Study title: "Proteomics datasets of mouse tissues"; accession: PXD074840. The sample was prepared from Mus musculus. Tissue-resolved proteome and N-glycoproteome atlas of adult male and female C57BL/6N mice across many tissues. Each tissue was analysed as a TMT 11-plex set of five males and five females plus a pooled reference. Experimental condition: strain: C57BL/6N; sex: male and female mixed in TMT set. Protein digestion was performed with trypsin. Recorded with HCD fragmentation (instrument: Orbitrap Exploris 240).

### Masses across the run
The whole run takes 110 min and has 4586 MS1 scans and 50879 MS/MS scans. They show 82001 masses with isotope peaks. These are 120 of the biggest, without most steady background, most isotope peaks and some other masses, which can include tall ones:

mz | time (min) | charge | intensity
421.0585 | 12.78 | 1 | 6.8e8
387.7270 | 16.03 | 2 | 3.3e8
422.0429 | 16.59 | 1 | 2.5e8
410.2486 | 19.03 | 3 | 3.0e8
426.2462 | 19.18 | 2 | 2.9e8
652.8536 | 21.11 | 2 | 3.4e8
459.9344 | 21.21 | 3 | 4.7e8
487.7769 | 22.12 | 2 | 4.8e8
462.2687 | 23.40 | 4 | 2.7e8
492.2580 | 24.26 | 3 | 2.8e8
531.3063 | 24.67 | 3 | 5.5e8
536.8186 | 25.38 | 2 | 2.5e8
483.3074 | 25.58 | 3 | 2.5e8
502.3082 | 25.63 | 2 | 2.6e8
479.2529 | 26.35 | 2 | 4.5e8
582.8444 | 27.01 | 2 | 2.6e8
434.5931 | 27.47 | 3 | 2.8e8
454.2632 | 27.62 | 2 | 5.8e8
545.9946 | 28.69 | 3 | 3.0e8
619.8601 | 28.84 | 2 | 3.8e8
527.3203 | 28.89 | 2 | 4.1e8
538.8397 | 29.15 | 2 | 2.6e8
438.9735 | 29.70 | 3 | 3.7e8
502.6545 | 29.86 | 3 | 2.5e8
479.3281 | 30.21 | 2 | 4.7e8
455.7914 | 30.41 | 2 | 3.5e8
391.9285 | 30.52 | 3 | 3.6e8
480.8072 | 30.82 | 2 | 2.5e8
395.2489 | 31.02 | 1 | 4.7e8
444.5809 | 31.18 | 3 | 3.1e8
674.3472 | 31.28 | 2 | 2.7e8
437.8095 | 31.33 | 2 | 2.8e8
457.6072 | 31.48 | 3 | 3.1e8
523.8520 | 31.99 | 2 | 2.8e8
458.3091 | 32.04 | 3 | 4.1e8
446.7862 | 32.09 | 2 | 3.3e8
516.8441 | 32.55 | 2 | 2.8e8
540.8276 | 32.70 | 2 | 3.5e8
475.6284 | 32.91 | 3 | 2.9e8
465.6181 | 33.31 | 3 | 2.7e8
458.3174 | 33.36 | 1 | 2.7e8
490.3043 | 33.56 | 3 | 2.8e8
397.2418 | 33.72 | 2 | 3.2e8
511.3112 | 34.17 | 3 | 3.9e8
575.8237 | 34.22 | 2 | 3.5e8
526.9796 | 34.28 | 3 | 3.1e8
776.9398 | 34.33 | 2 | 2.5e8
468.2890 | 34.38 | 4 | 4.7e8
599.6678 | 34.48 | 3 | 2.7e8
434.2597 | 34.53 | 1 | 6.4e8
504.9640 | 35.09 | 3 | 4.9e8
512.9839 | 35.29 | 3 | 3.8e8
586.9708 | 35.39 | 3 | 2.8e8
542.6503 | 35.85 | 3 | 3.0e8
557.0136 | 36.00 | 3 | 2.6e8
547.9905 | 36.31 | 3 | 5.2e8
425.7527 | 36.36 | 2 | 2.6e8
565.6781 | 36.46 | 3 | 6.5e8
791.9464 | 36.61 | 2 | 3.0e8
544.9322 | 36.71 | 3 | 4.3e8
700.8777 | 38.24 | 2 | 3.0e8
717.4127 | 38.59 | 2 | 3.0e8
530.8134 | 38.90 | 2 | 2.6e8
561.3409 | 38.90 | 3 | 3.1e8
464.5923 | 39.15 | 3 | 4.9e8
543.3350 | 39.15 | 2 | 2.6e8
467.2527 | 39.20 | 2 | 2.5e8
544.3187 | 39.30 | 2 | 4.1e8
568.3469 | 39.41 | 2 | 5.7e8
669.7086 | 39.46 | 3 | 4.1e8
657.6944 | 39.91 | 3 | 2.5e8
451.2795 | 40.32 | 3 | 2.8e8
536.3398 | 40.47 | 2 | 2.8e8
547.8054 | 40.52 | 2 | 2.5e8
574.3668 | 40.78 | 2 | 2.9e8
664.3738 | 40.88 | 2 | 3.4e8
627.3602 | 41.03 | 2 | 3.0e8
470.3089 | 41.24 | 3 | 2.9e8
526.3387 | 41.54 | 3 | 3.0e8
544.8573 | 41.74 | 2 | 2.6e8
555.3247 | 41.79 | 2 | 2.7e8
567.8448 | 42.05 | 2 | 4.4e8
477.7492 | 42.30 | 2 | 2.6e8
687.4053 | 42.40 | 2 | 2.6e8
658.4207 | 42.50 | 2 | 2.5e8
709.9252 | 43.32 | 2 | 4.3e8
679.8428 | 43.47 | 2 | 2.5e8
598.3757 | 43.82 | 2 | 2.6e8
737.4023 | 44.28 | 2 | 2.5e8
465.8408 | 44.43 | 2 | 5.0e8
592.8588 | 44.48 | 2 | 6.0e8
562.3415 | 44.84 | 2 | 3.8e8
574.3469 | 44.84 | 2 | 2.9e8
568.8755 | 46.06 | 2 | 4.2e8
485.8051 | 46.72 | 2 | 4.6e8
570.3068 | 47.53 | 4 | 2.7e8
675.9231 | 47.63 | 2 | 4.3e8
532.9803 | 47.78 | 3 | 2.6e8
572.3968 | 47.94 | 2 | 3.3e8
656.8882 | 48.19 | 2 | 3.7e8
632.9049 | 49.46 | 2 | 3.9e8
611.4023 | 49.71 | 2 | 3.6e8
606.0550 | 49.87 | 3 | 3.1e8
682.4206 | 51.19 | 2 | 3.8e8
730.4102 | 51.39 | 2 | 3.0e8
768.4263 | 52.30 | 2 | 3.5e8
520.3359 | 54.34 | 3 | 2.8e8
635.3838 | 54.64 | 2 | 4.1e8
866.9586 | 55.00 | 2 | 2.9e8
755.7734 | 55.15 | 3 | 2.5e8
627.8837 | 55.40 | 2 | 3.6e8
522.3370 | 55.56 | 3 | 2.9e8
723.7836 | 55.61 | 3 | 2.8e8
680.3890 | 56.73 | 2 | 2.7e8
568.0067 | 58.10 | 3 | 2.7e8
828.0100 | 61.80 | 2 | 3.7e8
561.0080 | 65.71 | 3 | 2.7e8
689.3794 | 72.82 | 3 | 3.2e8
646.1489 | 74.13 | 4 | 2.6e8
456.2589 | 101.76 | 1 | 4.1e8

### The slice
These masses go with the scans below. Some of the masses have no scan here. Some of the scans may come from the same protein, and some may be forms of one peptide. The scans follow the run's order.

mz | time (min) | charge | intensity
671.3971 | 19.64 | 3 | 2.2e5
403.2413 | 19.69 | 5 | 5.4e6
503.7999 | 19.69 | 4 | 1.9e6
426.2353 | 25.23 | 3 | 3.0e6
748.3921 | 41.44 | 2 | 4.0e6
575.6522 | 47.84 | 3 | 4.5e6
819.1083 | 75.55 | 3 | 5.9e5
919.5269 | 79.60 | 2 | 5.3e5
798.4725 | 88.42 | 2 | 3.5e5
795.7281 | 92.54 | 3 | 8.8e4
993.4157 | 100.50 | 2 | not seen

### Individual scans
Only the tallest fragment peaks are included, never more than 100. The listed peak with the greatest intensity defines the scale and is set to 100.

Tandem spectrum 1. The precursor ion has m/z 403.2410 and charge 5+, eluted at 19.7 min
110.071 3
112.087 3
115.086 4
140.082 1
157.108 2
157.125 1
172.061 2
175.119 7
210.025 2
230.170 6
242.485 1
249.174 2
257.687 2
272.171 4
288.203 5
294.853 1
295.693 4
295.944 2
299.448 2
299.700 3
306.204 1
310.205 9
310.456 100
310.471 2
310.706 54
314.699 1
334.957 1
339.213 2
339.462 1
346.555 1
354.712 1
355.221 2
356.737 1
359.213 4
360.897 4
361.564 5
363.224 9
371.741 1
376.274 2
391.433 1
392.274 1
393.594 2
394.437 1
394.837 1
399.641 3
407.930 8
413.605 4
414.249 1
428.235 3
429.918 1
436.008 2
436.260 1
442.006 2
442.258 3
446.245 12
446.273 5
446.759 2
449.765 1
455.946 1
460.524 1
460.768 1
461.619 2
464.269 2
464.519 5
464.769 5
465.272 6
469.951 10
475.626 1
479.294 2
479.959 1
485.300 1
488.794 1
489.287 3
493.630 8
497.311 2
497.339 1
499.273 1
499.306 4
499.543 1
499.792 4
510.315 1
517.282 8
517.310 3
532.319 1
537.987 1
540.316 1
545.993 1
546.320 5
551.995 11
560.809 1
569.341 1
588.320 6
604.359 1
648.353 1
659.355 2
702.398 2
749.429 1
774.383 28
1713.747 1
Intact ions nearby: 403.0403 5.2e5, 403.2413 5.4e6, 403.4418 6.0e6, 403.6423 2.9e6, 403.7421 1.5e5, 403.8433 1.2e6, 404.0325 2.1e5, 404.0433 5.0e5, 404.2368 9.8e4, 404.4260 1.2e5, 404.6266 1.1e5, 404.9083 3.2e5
Candidate sequences:
1. [+229.1629]-ESAAADK[+229.1629]RPTVRPR (prob. 99%)
Source protein: NADH dehydrogenase [ubiquinone] iron-sulfur protein 3, mitochondrial (Ndufs3, Q9DCT2)
Ion assignments: R-NH3 immonium (112.087) | y1-H2O (157.108) | y1 (175.119) | whole tag (230.170) | y6+++ (242.485) | y2 (272.171) | y5++ (314.699) | y6-NH3++ (354.712) | b1 (359.213) | y6++ (363.224) | prec-H2O^5 (399.641) | y8+++ (413.605) | b2-H2O (428.235) | b8+++ (429.918) | b2 (446.245) | y10+++ (475.626) | a3 (489.287) | b3-H2O (499.273) | y11+++ (499.306) | y4-NH3 (510.315) | b3 (517.282) | y13+++ (551.995) | b4 (588.320) | b5 (659.355) | b6 (774.383)

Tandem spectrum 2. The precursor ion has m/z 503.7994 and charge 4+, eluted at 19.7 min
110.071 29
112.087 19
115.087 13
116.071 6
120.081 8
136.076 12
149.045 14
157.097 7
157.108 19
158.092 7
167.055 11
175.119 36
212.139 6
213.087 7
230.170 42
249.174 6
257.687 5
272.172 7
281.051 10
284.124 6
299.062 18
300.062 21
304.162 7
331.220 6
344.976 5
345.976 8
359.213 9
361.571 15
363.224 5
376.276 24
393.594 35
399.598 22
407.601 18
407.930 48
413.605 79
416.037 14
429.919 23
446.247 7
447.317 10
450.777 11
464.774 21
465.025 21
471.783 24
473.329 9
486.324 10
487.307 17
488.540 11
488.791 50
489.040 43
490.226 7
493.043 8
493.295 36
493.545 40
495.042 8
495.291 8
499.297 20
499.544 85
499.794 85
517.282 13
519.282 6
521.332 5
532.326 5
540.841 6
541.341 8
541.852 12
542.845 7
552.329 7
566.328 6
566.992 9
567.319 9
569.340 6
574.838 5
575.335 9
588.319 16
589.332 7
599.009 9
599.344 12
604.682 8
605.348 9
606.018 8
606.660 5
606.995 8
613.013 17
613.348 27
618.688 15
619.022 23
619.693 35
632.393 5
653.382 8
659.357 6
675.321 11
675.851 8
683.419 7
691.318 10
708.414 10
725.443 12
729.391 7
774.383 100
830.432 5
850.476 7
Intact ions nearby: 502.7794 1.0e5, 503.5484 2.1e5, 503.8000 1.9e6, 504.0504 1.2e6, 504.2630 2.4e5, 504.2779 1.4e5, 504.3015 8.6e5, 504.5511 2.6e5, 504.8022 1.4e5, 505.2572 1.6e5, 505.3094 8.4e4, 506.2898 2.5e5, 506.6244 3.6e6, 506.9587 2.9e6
The same neutral mass as scan 1, in a different charge state and at about the same time. The peaks in common include that scan's b4, b5, b6, b8+++, y1, y2, y6++ and y8+++.
Candidate sequences:
1. [+229.1629]-ESAAADK[+229.1629]RPTVRPR (prob. 99%)
Source protein: NADH dehydrogenase [ubiquinone] iron-sulfur protein 3, mitochondrial (Ndufs3, Q9DCT2)
Ion assignments: R-NH3 immonium (112.087) | y1-H2O (157.108) | y1-NH3 (158.092) | y1 (175.119) | whole tag (230.170) | y2 (272.172) | a1 (331.220) | b1 (359.213) | y6++ (363.224) | y8+++ (413.605) | b8+++ (429.919) | b2 (446.247) | prec-NH3++++ (499.544) | prec-NH3++++ isotope (499.794) | b3 (517.282) | b7++ (566.328) | b4 (588.319) | b5 (659.357) | y6-NH3 (708.414) | y6 (725.443) | b6 (774.383)

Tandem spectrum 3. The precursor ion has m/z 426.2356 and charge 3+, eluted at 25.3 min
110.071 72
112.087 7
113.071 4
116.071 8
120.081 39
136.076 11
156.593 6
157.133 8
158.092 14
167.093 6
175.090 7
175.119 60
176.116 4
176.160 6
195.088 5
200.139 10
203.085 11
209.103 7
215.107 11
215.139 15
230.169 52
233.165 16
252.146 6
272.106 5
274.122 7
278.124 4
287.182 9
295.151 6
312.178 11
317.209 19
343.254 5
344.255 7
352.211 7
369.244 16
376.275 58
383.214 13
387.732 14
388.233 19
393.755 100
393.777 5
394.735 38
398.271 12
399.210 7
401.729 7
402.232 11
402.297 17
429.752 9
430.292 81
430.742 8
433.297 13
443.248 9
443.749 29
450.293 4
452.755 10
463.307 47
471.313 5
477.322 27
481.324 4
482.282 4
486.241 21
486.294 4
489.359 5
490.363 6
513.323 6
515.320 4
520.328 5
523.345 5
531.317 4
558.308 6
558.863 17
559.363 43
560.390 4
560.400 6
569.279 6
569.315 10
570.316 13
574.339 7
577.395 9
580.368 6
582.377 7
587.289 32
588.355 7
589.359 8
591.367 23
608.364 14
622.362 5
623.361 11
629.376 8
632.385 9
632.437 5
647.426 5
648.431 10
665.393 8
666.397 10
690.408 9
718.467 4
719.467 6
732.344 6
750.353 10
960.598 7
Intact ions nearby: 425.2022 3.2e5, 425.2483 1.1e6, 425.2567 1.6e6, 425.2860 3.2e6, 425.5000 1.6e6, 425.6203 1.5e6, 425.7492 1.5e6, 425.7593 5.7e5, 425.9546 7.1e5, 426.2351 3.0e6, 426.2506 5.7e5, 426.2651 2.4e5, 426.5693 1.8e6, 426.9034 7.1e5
Candidate sequences:
1. [+229.1629]-SIPYTSSHR (prob. 90%)
Source protein: Gamma-crystallin A (Cryga, P04345)
Ion assignments: H immonium (110.071) | R-NH3 immonium (112.087) | Y immonium (136.076) | y2++ (156.593) | y1-NH3 (158.092) | y1 (175.119) | whole tag (230.169) | y2-NH3 (295.151) | y2 (312.178) | y3 (399.210) | y4 (486.241) | y5-H2O (569.279) | y5 (587.289) | b4 (690.408) | y6-H2O (732.344) | y6 (750.353)

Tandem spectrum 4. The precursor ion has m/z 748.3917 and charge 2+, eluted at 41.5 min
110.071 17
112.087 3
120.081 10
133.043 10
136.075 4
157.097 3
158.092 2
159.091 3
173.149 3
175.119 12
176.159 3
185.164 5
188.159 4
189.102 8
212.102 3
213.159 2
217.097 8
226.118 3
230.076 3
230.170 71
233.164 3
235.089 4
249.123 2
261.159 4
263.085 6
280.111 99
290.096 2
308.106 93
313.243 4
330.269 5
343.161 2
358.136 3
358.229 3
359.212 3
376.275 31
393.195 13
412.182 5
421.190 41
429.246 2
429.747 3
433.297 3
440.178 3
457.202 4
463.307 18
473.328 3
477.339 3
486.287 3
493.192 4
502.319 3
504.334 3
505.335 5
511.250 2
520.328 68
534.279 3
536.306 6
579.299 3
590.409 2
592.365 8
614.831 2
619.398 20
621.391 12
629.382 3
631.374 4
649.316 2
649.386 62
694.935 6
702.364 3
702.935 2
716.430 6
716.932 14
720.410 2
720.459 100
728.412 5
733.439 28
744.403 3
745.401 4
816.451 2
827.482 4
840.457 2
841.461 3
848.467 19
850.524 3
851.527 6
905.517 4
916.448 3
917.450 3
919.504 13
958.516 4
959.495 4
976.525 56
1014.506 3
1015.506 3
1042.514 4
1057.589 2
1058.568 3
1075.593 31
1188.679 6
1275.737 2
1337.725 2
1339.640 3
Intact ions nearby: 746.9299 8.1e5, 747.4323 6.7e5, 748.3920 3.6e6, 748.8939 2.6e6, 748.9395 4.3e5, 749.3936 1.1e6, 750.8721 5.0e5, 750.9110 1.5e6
Candidate sequences:
1. C[+57.0215]FIVGADNVGSK[+229.1629] (prob. 99%)
Source protein: Large ribosomal subunit protein uL10 (Rplp0, P14869)
Ion assignments: F immonium (120.081) | a1 (133.043) | internal VG (157.097) | internal IV-CO (185.164) | internal IV (213.159) | internal DN (230.076) | whole tag (230.170) | internal FI-CO (233.164) | internal FI (261.159) | a2 (280.111) | b2-H2O (290.096) | b2 (308.106) | internal VGAD (343.161) | internal GADN (358.136) | y1 (376.275) | a3 (393.195) | b3 (421.190) | y2 (463.307) | y3-H2O (502.319) | y3 (520.328) | y4 (619.398) | y5 (733.439) | y6 (848.467) | y7 (919.504) | y8-H2O (958.516) | y8-NH3 (959.495) | y8 (976.525) | y9-H2O (1057.589) | y9-NH3 (1058.568) | y9 (1075.593) | y10 (1188.679)

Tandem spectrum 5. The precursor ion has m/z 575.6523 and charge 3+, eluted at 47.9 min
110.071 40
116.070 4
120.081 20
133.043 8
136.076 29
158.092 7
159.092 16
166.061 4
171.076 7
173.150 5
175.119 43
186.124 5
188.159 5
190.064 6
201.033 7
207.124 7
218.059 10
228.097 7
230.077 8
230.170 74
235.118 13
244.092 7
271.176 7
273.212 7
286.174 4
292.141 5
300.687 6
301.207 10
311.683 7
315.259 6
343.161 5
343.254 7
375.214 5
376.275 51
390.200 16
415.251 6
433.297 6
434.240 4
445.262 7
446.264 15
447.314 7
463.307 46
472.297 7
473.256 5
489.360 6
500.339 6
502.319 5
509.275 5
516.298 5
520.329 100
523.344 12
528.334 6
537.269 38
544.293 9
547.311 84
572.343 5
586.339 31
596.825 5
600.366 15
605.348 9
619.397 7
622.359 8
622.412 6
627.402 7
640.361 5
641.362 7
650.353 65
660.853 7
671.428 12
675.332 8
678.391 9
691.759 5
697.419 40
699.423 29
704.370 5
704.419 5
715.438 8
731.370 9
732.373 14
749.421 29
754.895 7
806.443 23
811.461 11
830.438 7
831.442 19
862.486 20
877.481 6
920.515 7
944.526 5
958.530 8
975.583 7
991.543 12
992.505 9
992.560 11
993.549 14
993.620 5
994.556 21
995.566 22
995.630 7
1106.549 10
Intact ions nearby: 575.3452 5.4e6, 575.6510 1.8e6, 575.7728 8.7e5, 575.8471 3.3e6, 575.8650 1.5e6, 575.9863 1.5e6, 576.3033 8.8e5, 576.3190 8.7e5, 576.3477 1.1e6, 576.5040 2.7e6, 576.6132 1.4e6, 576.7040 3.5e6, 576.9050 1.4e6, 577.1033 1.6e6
Compared with scan 4, this peptide measures about 229.17 Da heavier. The peaks in common include that scan's y1, y2, y3 and y4. Shifted by that mass: scan 4's b2 to 537.269, b3 to 650.353.
Candidate sequences:
1. [+229.1629]-C[+57.0215]FIVGADNVGSK[+229.1629] (prob. 99%)
Source protein: Large ribosomal subunit protein uL10 (Rplp0, P14869)
Ion assignments: F immonium (120.081) | C(cam) immonium (133.043) | whole tag (230.170) | internal GAD (244.092) | internal VGAD (343.161) | y1 (376.275) | b1 (390.200) | y2 (463.307) | y3-H2O (502.319) | a2 (509.275) | y3 (520.329) | b2 (537.269) | y4 (619.397) | a3 (622.359) | b3 (650.353) | b4 (749.421) | b5 (806.443) | y6-NH3 (831.442) | b6 (877.481) | b7 (992.505) | b8 (1106.549)
Likely interfering peptide: [+229.1629]-IENIYLR, charge 2, m/z 575.34; its peaks: y1 (175.119) | b2 (472.297) | b3 (586.339) | y5 (678.391) | b4 (699.423) | b5 (862.486)

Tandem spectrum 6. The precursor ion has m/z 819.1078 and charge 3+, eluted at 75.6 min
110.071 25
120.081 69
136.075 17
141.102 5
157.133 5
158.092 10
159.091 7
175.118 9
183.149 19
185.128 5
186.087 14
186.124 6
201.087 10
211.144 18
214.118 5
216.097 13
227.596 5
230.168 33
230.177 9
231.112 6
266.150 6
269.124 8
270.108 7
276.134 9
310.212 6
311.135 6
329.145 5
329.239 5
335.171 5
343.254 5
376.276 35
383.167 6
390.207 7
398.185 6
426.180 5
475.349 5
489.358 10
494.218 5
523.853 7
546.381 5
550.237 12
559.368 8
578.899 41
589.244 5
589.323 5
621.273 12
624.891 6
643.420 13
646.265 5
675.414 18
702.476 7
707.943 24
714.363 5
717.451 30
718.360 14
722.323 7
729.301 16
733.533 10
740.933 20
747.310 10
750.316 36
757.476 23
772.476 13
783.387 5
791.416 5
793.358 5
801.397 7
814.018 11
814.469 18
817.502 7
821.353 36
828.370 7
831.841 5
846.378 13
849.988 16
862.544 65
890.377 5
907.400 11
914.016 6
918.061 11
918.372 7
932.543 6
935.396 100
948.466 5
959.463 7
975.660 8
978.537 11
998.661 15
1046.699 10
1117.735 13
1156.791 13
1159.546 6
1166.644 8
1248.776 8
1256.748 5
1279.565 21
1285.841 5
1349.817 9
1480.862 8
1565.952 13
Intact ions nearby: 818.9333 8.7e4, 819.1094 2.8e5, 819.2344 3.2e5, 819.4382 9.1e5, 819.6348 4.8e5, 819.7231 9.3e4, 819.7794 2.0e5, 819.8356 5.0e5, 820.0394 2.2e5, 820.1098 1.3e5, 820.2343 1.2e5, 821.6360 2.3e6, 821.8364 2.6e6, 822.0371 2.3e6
Candidate sequences:
1. NATNVEQAFMTMAAEIK[+229.1629]K[+229.1629] (prob. 99%)
Source protein: Ras-related protein Rab-1B (Rab1b, Q9D1G1)
Ion assignments: F immonium (120.081) | a2 (158.092) | b2 (186.087) | whole tag (230.168) | b3-H2O (269.124) | b3-NH3 (270.108) | internal EQA-H2O (311.135) | internal EQA (329.145) | y1 (376.276) | b4-H2O (383.167) | y5++ (523.853) | y6++ (559.368) | y7++ (624.891) | y8++ (675.414) | y2 (733.533) | y9++ (740.933) | y10++ (814.469) | y11++ (849.988) | y12++ (914.016) | y4 (975.660) | y13++ (978.537) | y5 (1046.699) | y6 (1117.735) | y7 (1248.776) | y8 (1349.817) | y9 (1480.862)

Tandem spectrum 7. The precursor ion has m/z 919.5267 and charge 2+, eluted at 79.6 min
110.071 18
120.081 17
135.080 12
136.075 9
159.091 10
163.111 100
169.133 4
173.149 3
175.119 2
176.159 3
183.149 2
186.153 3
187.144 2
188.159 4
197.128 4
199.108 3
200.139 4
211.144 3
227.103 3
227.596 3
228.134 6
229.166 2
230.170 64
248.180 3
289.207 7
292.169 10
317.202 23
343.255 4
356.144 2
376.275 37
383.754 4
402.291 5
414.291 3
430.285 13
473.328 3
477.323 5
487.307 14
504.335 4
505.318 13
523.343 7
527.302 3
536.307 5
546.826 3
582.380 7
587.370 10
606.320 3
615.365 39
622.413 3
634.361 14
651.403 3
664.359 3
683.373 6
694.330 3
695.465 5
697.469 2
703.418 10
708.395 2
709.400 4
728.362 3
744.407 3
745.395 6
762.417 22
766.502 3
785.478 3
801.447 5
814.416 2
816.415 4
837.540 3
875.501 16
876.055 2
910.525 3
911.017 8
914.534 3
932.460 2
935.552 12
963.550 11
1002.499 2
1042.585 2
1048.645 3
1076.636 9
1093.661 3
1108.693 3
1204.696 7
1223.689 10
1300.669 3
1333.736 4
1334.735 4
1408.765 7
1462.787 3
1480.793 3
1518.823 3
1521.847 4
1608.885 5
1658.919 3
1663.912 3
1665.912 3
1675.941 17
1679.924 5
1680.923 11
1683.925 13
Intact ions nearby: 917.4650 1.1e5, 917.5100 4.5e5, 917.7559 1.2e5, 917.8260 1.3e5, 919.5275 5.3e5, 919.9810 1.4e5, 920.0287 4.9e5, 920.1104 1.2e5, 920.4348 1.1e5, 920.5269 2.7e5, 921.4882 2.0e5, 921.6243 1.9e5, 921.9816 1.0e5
Candidate sequences:
1. [+229.1629]-SSIK[+229.1629]DSQEEK[+229.1629] (prob. 55%)
2. [+229.1629]-SISK[+229.1629]DSQEEK[+229.1629] (prob. 35%)
These differ by one swap of neighbours.
Source protein: Outer dynein arm-docking complex subunit 2 (Odad2, B2RY50), if the peptide is right
Ion assignments, taking the likeliest candidate: whole tag (230.170) | a1 (289.207) | b1 (317.202) | y1 (376.275) | y2-H2O (487.307) | y2 (505.318) | y3 (634.361) | y8-NH3++ (709.400) | y4-H2O (744.407) | y4-NH3 (745.395) | y4 (762.417) | prec-H2O++ (910.525) | prec-NH3++ (911.017) | a6 (1048.645) | b6 (1076.636) | b7 (1204.696) | b8 (1333.736) | b8 isotope (1334.735) | b9 (1462.787) | y9 (1521.847)

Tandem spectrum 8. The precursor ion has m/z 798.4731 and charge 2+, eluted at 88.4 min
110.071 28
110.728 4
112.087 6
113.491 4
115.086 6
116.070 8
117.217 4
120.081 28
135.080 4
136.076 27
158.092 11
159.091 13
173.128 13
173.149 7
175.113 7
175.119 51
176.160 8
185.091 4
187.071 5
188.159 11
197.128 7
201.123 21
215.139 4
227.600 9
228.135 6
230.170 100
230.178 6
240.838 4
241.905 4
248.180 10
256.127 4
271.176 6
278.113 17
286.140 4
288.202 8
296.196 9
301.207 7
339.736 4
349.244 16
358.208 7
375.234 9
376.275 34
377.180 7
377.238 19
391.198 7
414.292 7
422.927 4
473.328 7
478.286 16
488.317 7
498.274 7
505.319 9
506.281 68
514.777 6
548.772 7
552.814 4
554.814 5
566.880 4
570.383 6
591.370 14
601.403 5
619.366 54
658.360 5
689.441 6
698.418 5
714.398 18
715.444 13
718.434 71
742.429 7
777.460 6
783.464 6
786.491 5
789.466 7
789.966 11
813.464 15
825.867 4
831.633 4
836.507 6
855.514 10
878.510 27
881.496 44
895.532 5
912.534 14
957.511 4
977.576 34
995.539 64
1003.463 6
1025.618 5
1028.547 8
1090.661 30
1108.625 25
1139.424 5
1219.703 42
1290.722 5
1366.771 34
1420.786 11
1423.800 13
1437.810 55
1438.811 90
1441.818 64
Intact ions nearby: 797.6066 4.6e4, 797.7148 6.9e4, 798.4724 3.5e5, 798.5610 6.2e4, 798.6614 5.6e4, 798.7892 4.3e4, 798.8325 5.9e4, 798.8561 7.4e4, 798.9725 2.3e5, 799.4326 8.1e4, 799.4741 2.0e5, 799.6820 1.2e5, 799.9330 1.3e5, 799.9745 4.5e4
Candidate sequences:
1. [+229.1629]-FEIVYNLLSLR (prob. 99%)
Source protein: NADH dehydrogenase [ubiquinone] iron-sulfur protein 3, mitochondrial (Ndufs3, Q9DCT2)
Ion assignments: R-NH3 immonium (112.087) | F immonium (120.081) | Y immonium (136.076) | y1-NH3 (158.092) | internal LS-CO (173.128) | y1 (175.119) | internal LS (201.123) | internal NL (228.135) | whole tag (230.170) | y2-NH3 (271.176) | internal YN (278.113) | y2 (288.202) | y5++ (301.207) | a1 (349.244) | y3-NH3 (358.208) | y3 (375.234) | internal VYN (377.180) | b1 (377.238) | internal YNL (391.198) | a2 (478.286) | y4 (488.317) | b2 (506.281) | a3 (591.370) | y5 (601.403) | b3 (619.366) | y6-NH3 (698.418) | y6 (715.444) | b4 (718.434) | prec-H2O++ (789.466) | prec-H2O++ isotope (789.966) | y7 (878.510) | b5 (881.496) | y8 (977.576) | b6 (995.539) | y9 (1090.661) | b7 (1108.625) | y10 (1219.703) | b9-H2O (1290.722)

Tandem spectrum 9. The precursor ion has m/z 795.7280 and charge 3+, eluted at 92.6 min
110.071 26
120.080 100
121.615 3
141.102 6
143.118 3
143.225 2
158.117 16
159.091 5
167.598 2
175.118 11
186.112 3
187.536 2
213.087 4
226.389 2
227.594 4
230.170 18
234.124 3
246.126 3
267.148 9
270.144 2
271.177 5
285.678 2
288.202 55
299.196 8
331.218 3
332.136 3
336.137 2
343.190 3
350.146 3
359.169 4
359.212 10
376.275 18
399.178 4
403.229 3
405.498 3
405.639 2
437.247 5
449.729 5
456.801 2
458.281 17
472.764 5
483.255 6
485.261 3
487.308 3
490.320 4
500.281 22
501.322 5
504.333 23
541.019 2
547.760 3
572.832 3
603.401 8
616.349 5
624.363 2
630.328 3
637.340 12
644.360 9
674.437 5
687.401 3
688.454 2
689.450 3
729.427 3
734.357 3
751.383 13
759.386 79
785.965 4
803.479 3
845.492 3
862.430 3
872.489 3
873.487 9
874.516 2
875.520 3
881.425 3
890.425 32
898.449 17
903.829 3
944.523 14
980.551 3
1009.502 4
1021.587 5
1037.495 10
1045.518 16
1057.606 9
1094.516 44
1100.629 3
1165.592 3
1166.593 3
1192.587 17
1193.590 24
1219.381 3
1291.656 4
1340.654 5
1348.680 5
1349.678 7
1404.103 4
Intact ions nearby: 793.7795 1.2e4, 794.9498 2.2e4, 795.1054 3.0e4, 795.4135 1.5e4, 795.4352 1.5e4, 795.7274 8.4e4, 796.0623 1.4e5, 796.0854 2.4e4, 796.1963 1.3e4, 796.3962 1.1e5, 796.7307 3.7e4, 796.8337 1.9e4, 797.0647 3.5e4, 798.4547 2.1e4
Candidate sequences:
1. [+229.1629]-EVWDMFGVFFFNHPDLR (prob. 99%)
Source protein: NADH dehydrogenase [ubiquinone] iron-sulfur protein 3, mitochondrial (Ndufs3, Q9DCT2)
Ion assignments: H immonium (110.071) | F immonium (120.080) | W immonium (159.091) | y1 (175.118) | internal PD (213.087) | whole tag (230.170) | y2-NH3 (271.177) | y2 (288.202) | a1 (331.218) | internal MFG (336.137) | internal HPD (350.146) | b1 (359.212) | internal FNH (399.178) | y3 (403.229) | y7++ (449.729) | b2 (458.281) | y4-NH3 (483.255) | y4 (500.281) | y5 (637.340) | b3 (644.360) | y6-NH3 (734.357) | y6 (751.383) | b4 (759.386) | a5 (862.430) | y7-NH3 (881.425) | b5 (890.425) | y7 (898.449) | a6 (1009.502) | b6 (1037.495) | y8 (1045.518) | b7 (1094.516) | a8 (1165.592) | a8 isotope (1166.593) | y9 (1192.587) | b8 (1193.590) | y10 (1291.656) | b9 (1340.654) | y11 (1348.680) | y11 isotope (1349.678)

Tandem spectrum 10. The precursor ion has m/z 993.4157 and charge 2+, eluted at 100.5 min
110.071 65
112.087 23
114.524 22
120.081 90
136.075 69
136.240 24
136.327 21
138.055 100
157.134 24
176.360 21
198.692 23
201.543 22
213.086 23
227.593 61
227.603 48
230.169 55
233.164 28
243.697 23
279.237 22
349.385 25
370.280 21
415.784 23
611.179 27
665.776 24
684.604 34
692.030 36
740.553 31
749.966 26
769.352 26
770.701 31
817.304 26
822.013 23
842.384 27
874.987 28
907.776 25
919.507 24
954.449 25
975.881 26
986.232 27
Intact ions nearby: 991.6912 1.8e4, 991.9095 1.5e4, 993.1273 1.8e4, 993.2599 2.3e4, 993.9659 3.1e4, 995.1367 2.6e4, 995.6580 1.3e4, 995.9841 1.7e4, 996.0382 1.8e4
Candidate sequences: unassigned

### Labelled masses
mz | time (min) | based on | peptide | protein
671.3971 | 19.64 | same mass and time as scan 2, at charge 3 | [+229.1629]-ESAAADK[+229.1629]RPTVRPR | Ndufs3
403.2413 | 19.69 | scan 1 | [+229.1629]-ESAAADK[+229.1629]RPTVRPR | Ndufs3
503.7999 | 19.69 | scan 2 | [+229.1629]-ESAAADK[+229.1629]RPTVRPR | Ndufs3
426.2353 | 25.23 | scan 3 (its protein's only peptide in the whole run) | [+229.1629]-SIPYTSSHR | Cryga (rests on one peptide)
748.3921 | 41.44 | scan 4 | C[+57.0215]FIVGADNVGSK[+229.1629] | Rplp0
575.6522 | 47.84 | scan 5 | [+229.1629]-C[+57.0215]FIVGADNVGSK[+229.1629] | Rplp0
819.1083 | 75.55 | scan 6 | NATNVEQAFMTMAAEIK[+229.1629]K[+229.1629] | Rab1b
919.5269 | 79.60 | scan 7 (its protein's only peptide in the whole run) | [+229.1629]-SSIK[+229.1629]DSQEEK[+229.1629] (uncertain) | Odad2, if the peptide is right (rests on one peptide)
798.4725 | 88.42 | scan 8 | [+229.1629]-FEIVYNLLSLR | Ndufs3
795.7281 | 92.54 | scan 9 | [+229.1629]-EVWDMFGVFFFNHPDLR | Ndufs3
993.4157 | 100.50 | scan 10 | not assigned | -

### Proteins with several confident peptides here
- Scans 1, 2, 8 and 9: 3 peptides of NADH dehydrogenase [ubiquinone] iron-sulfur protein 3, mitochondrial (Ndufs3, Q9DCT2). These scans cover residues 36-49, 125-135 and 168-184 of its 263 residues.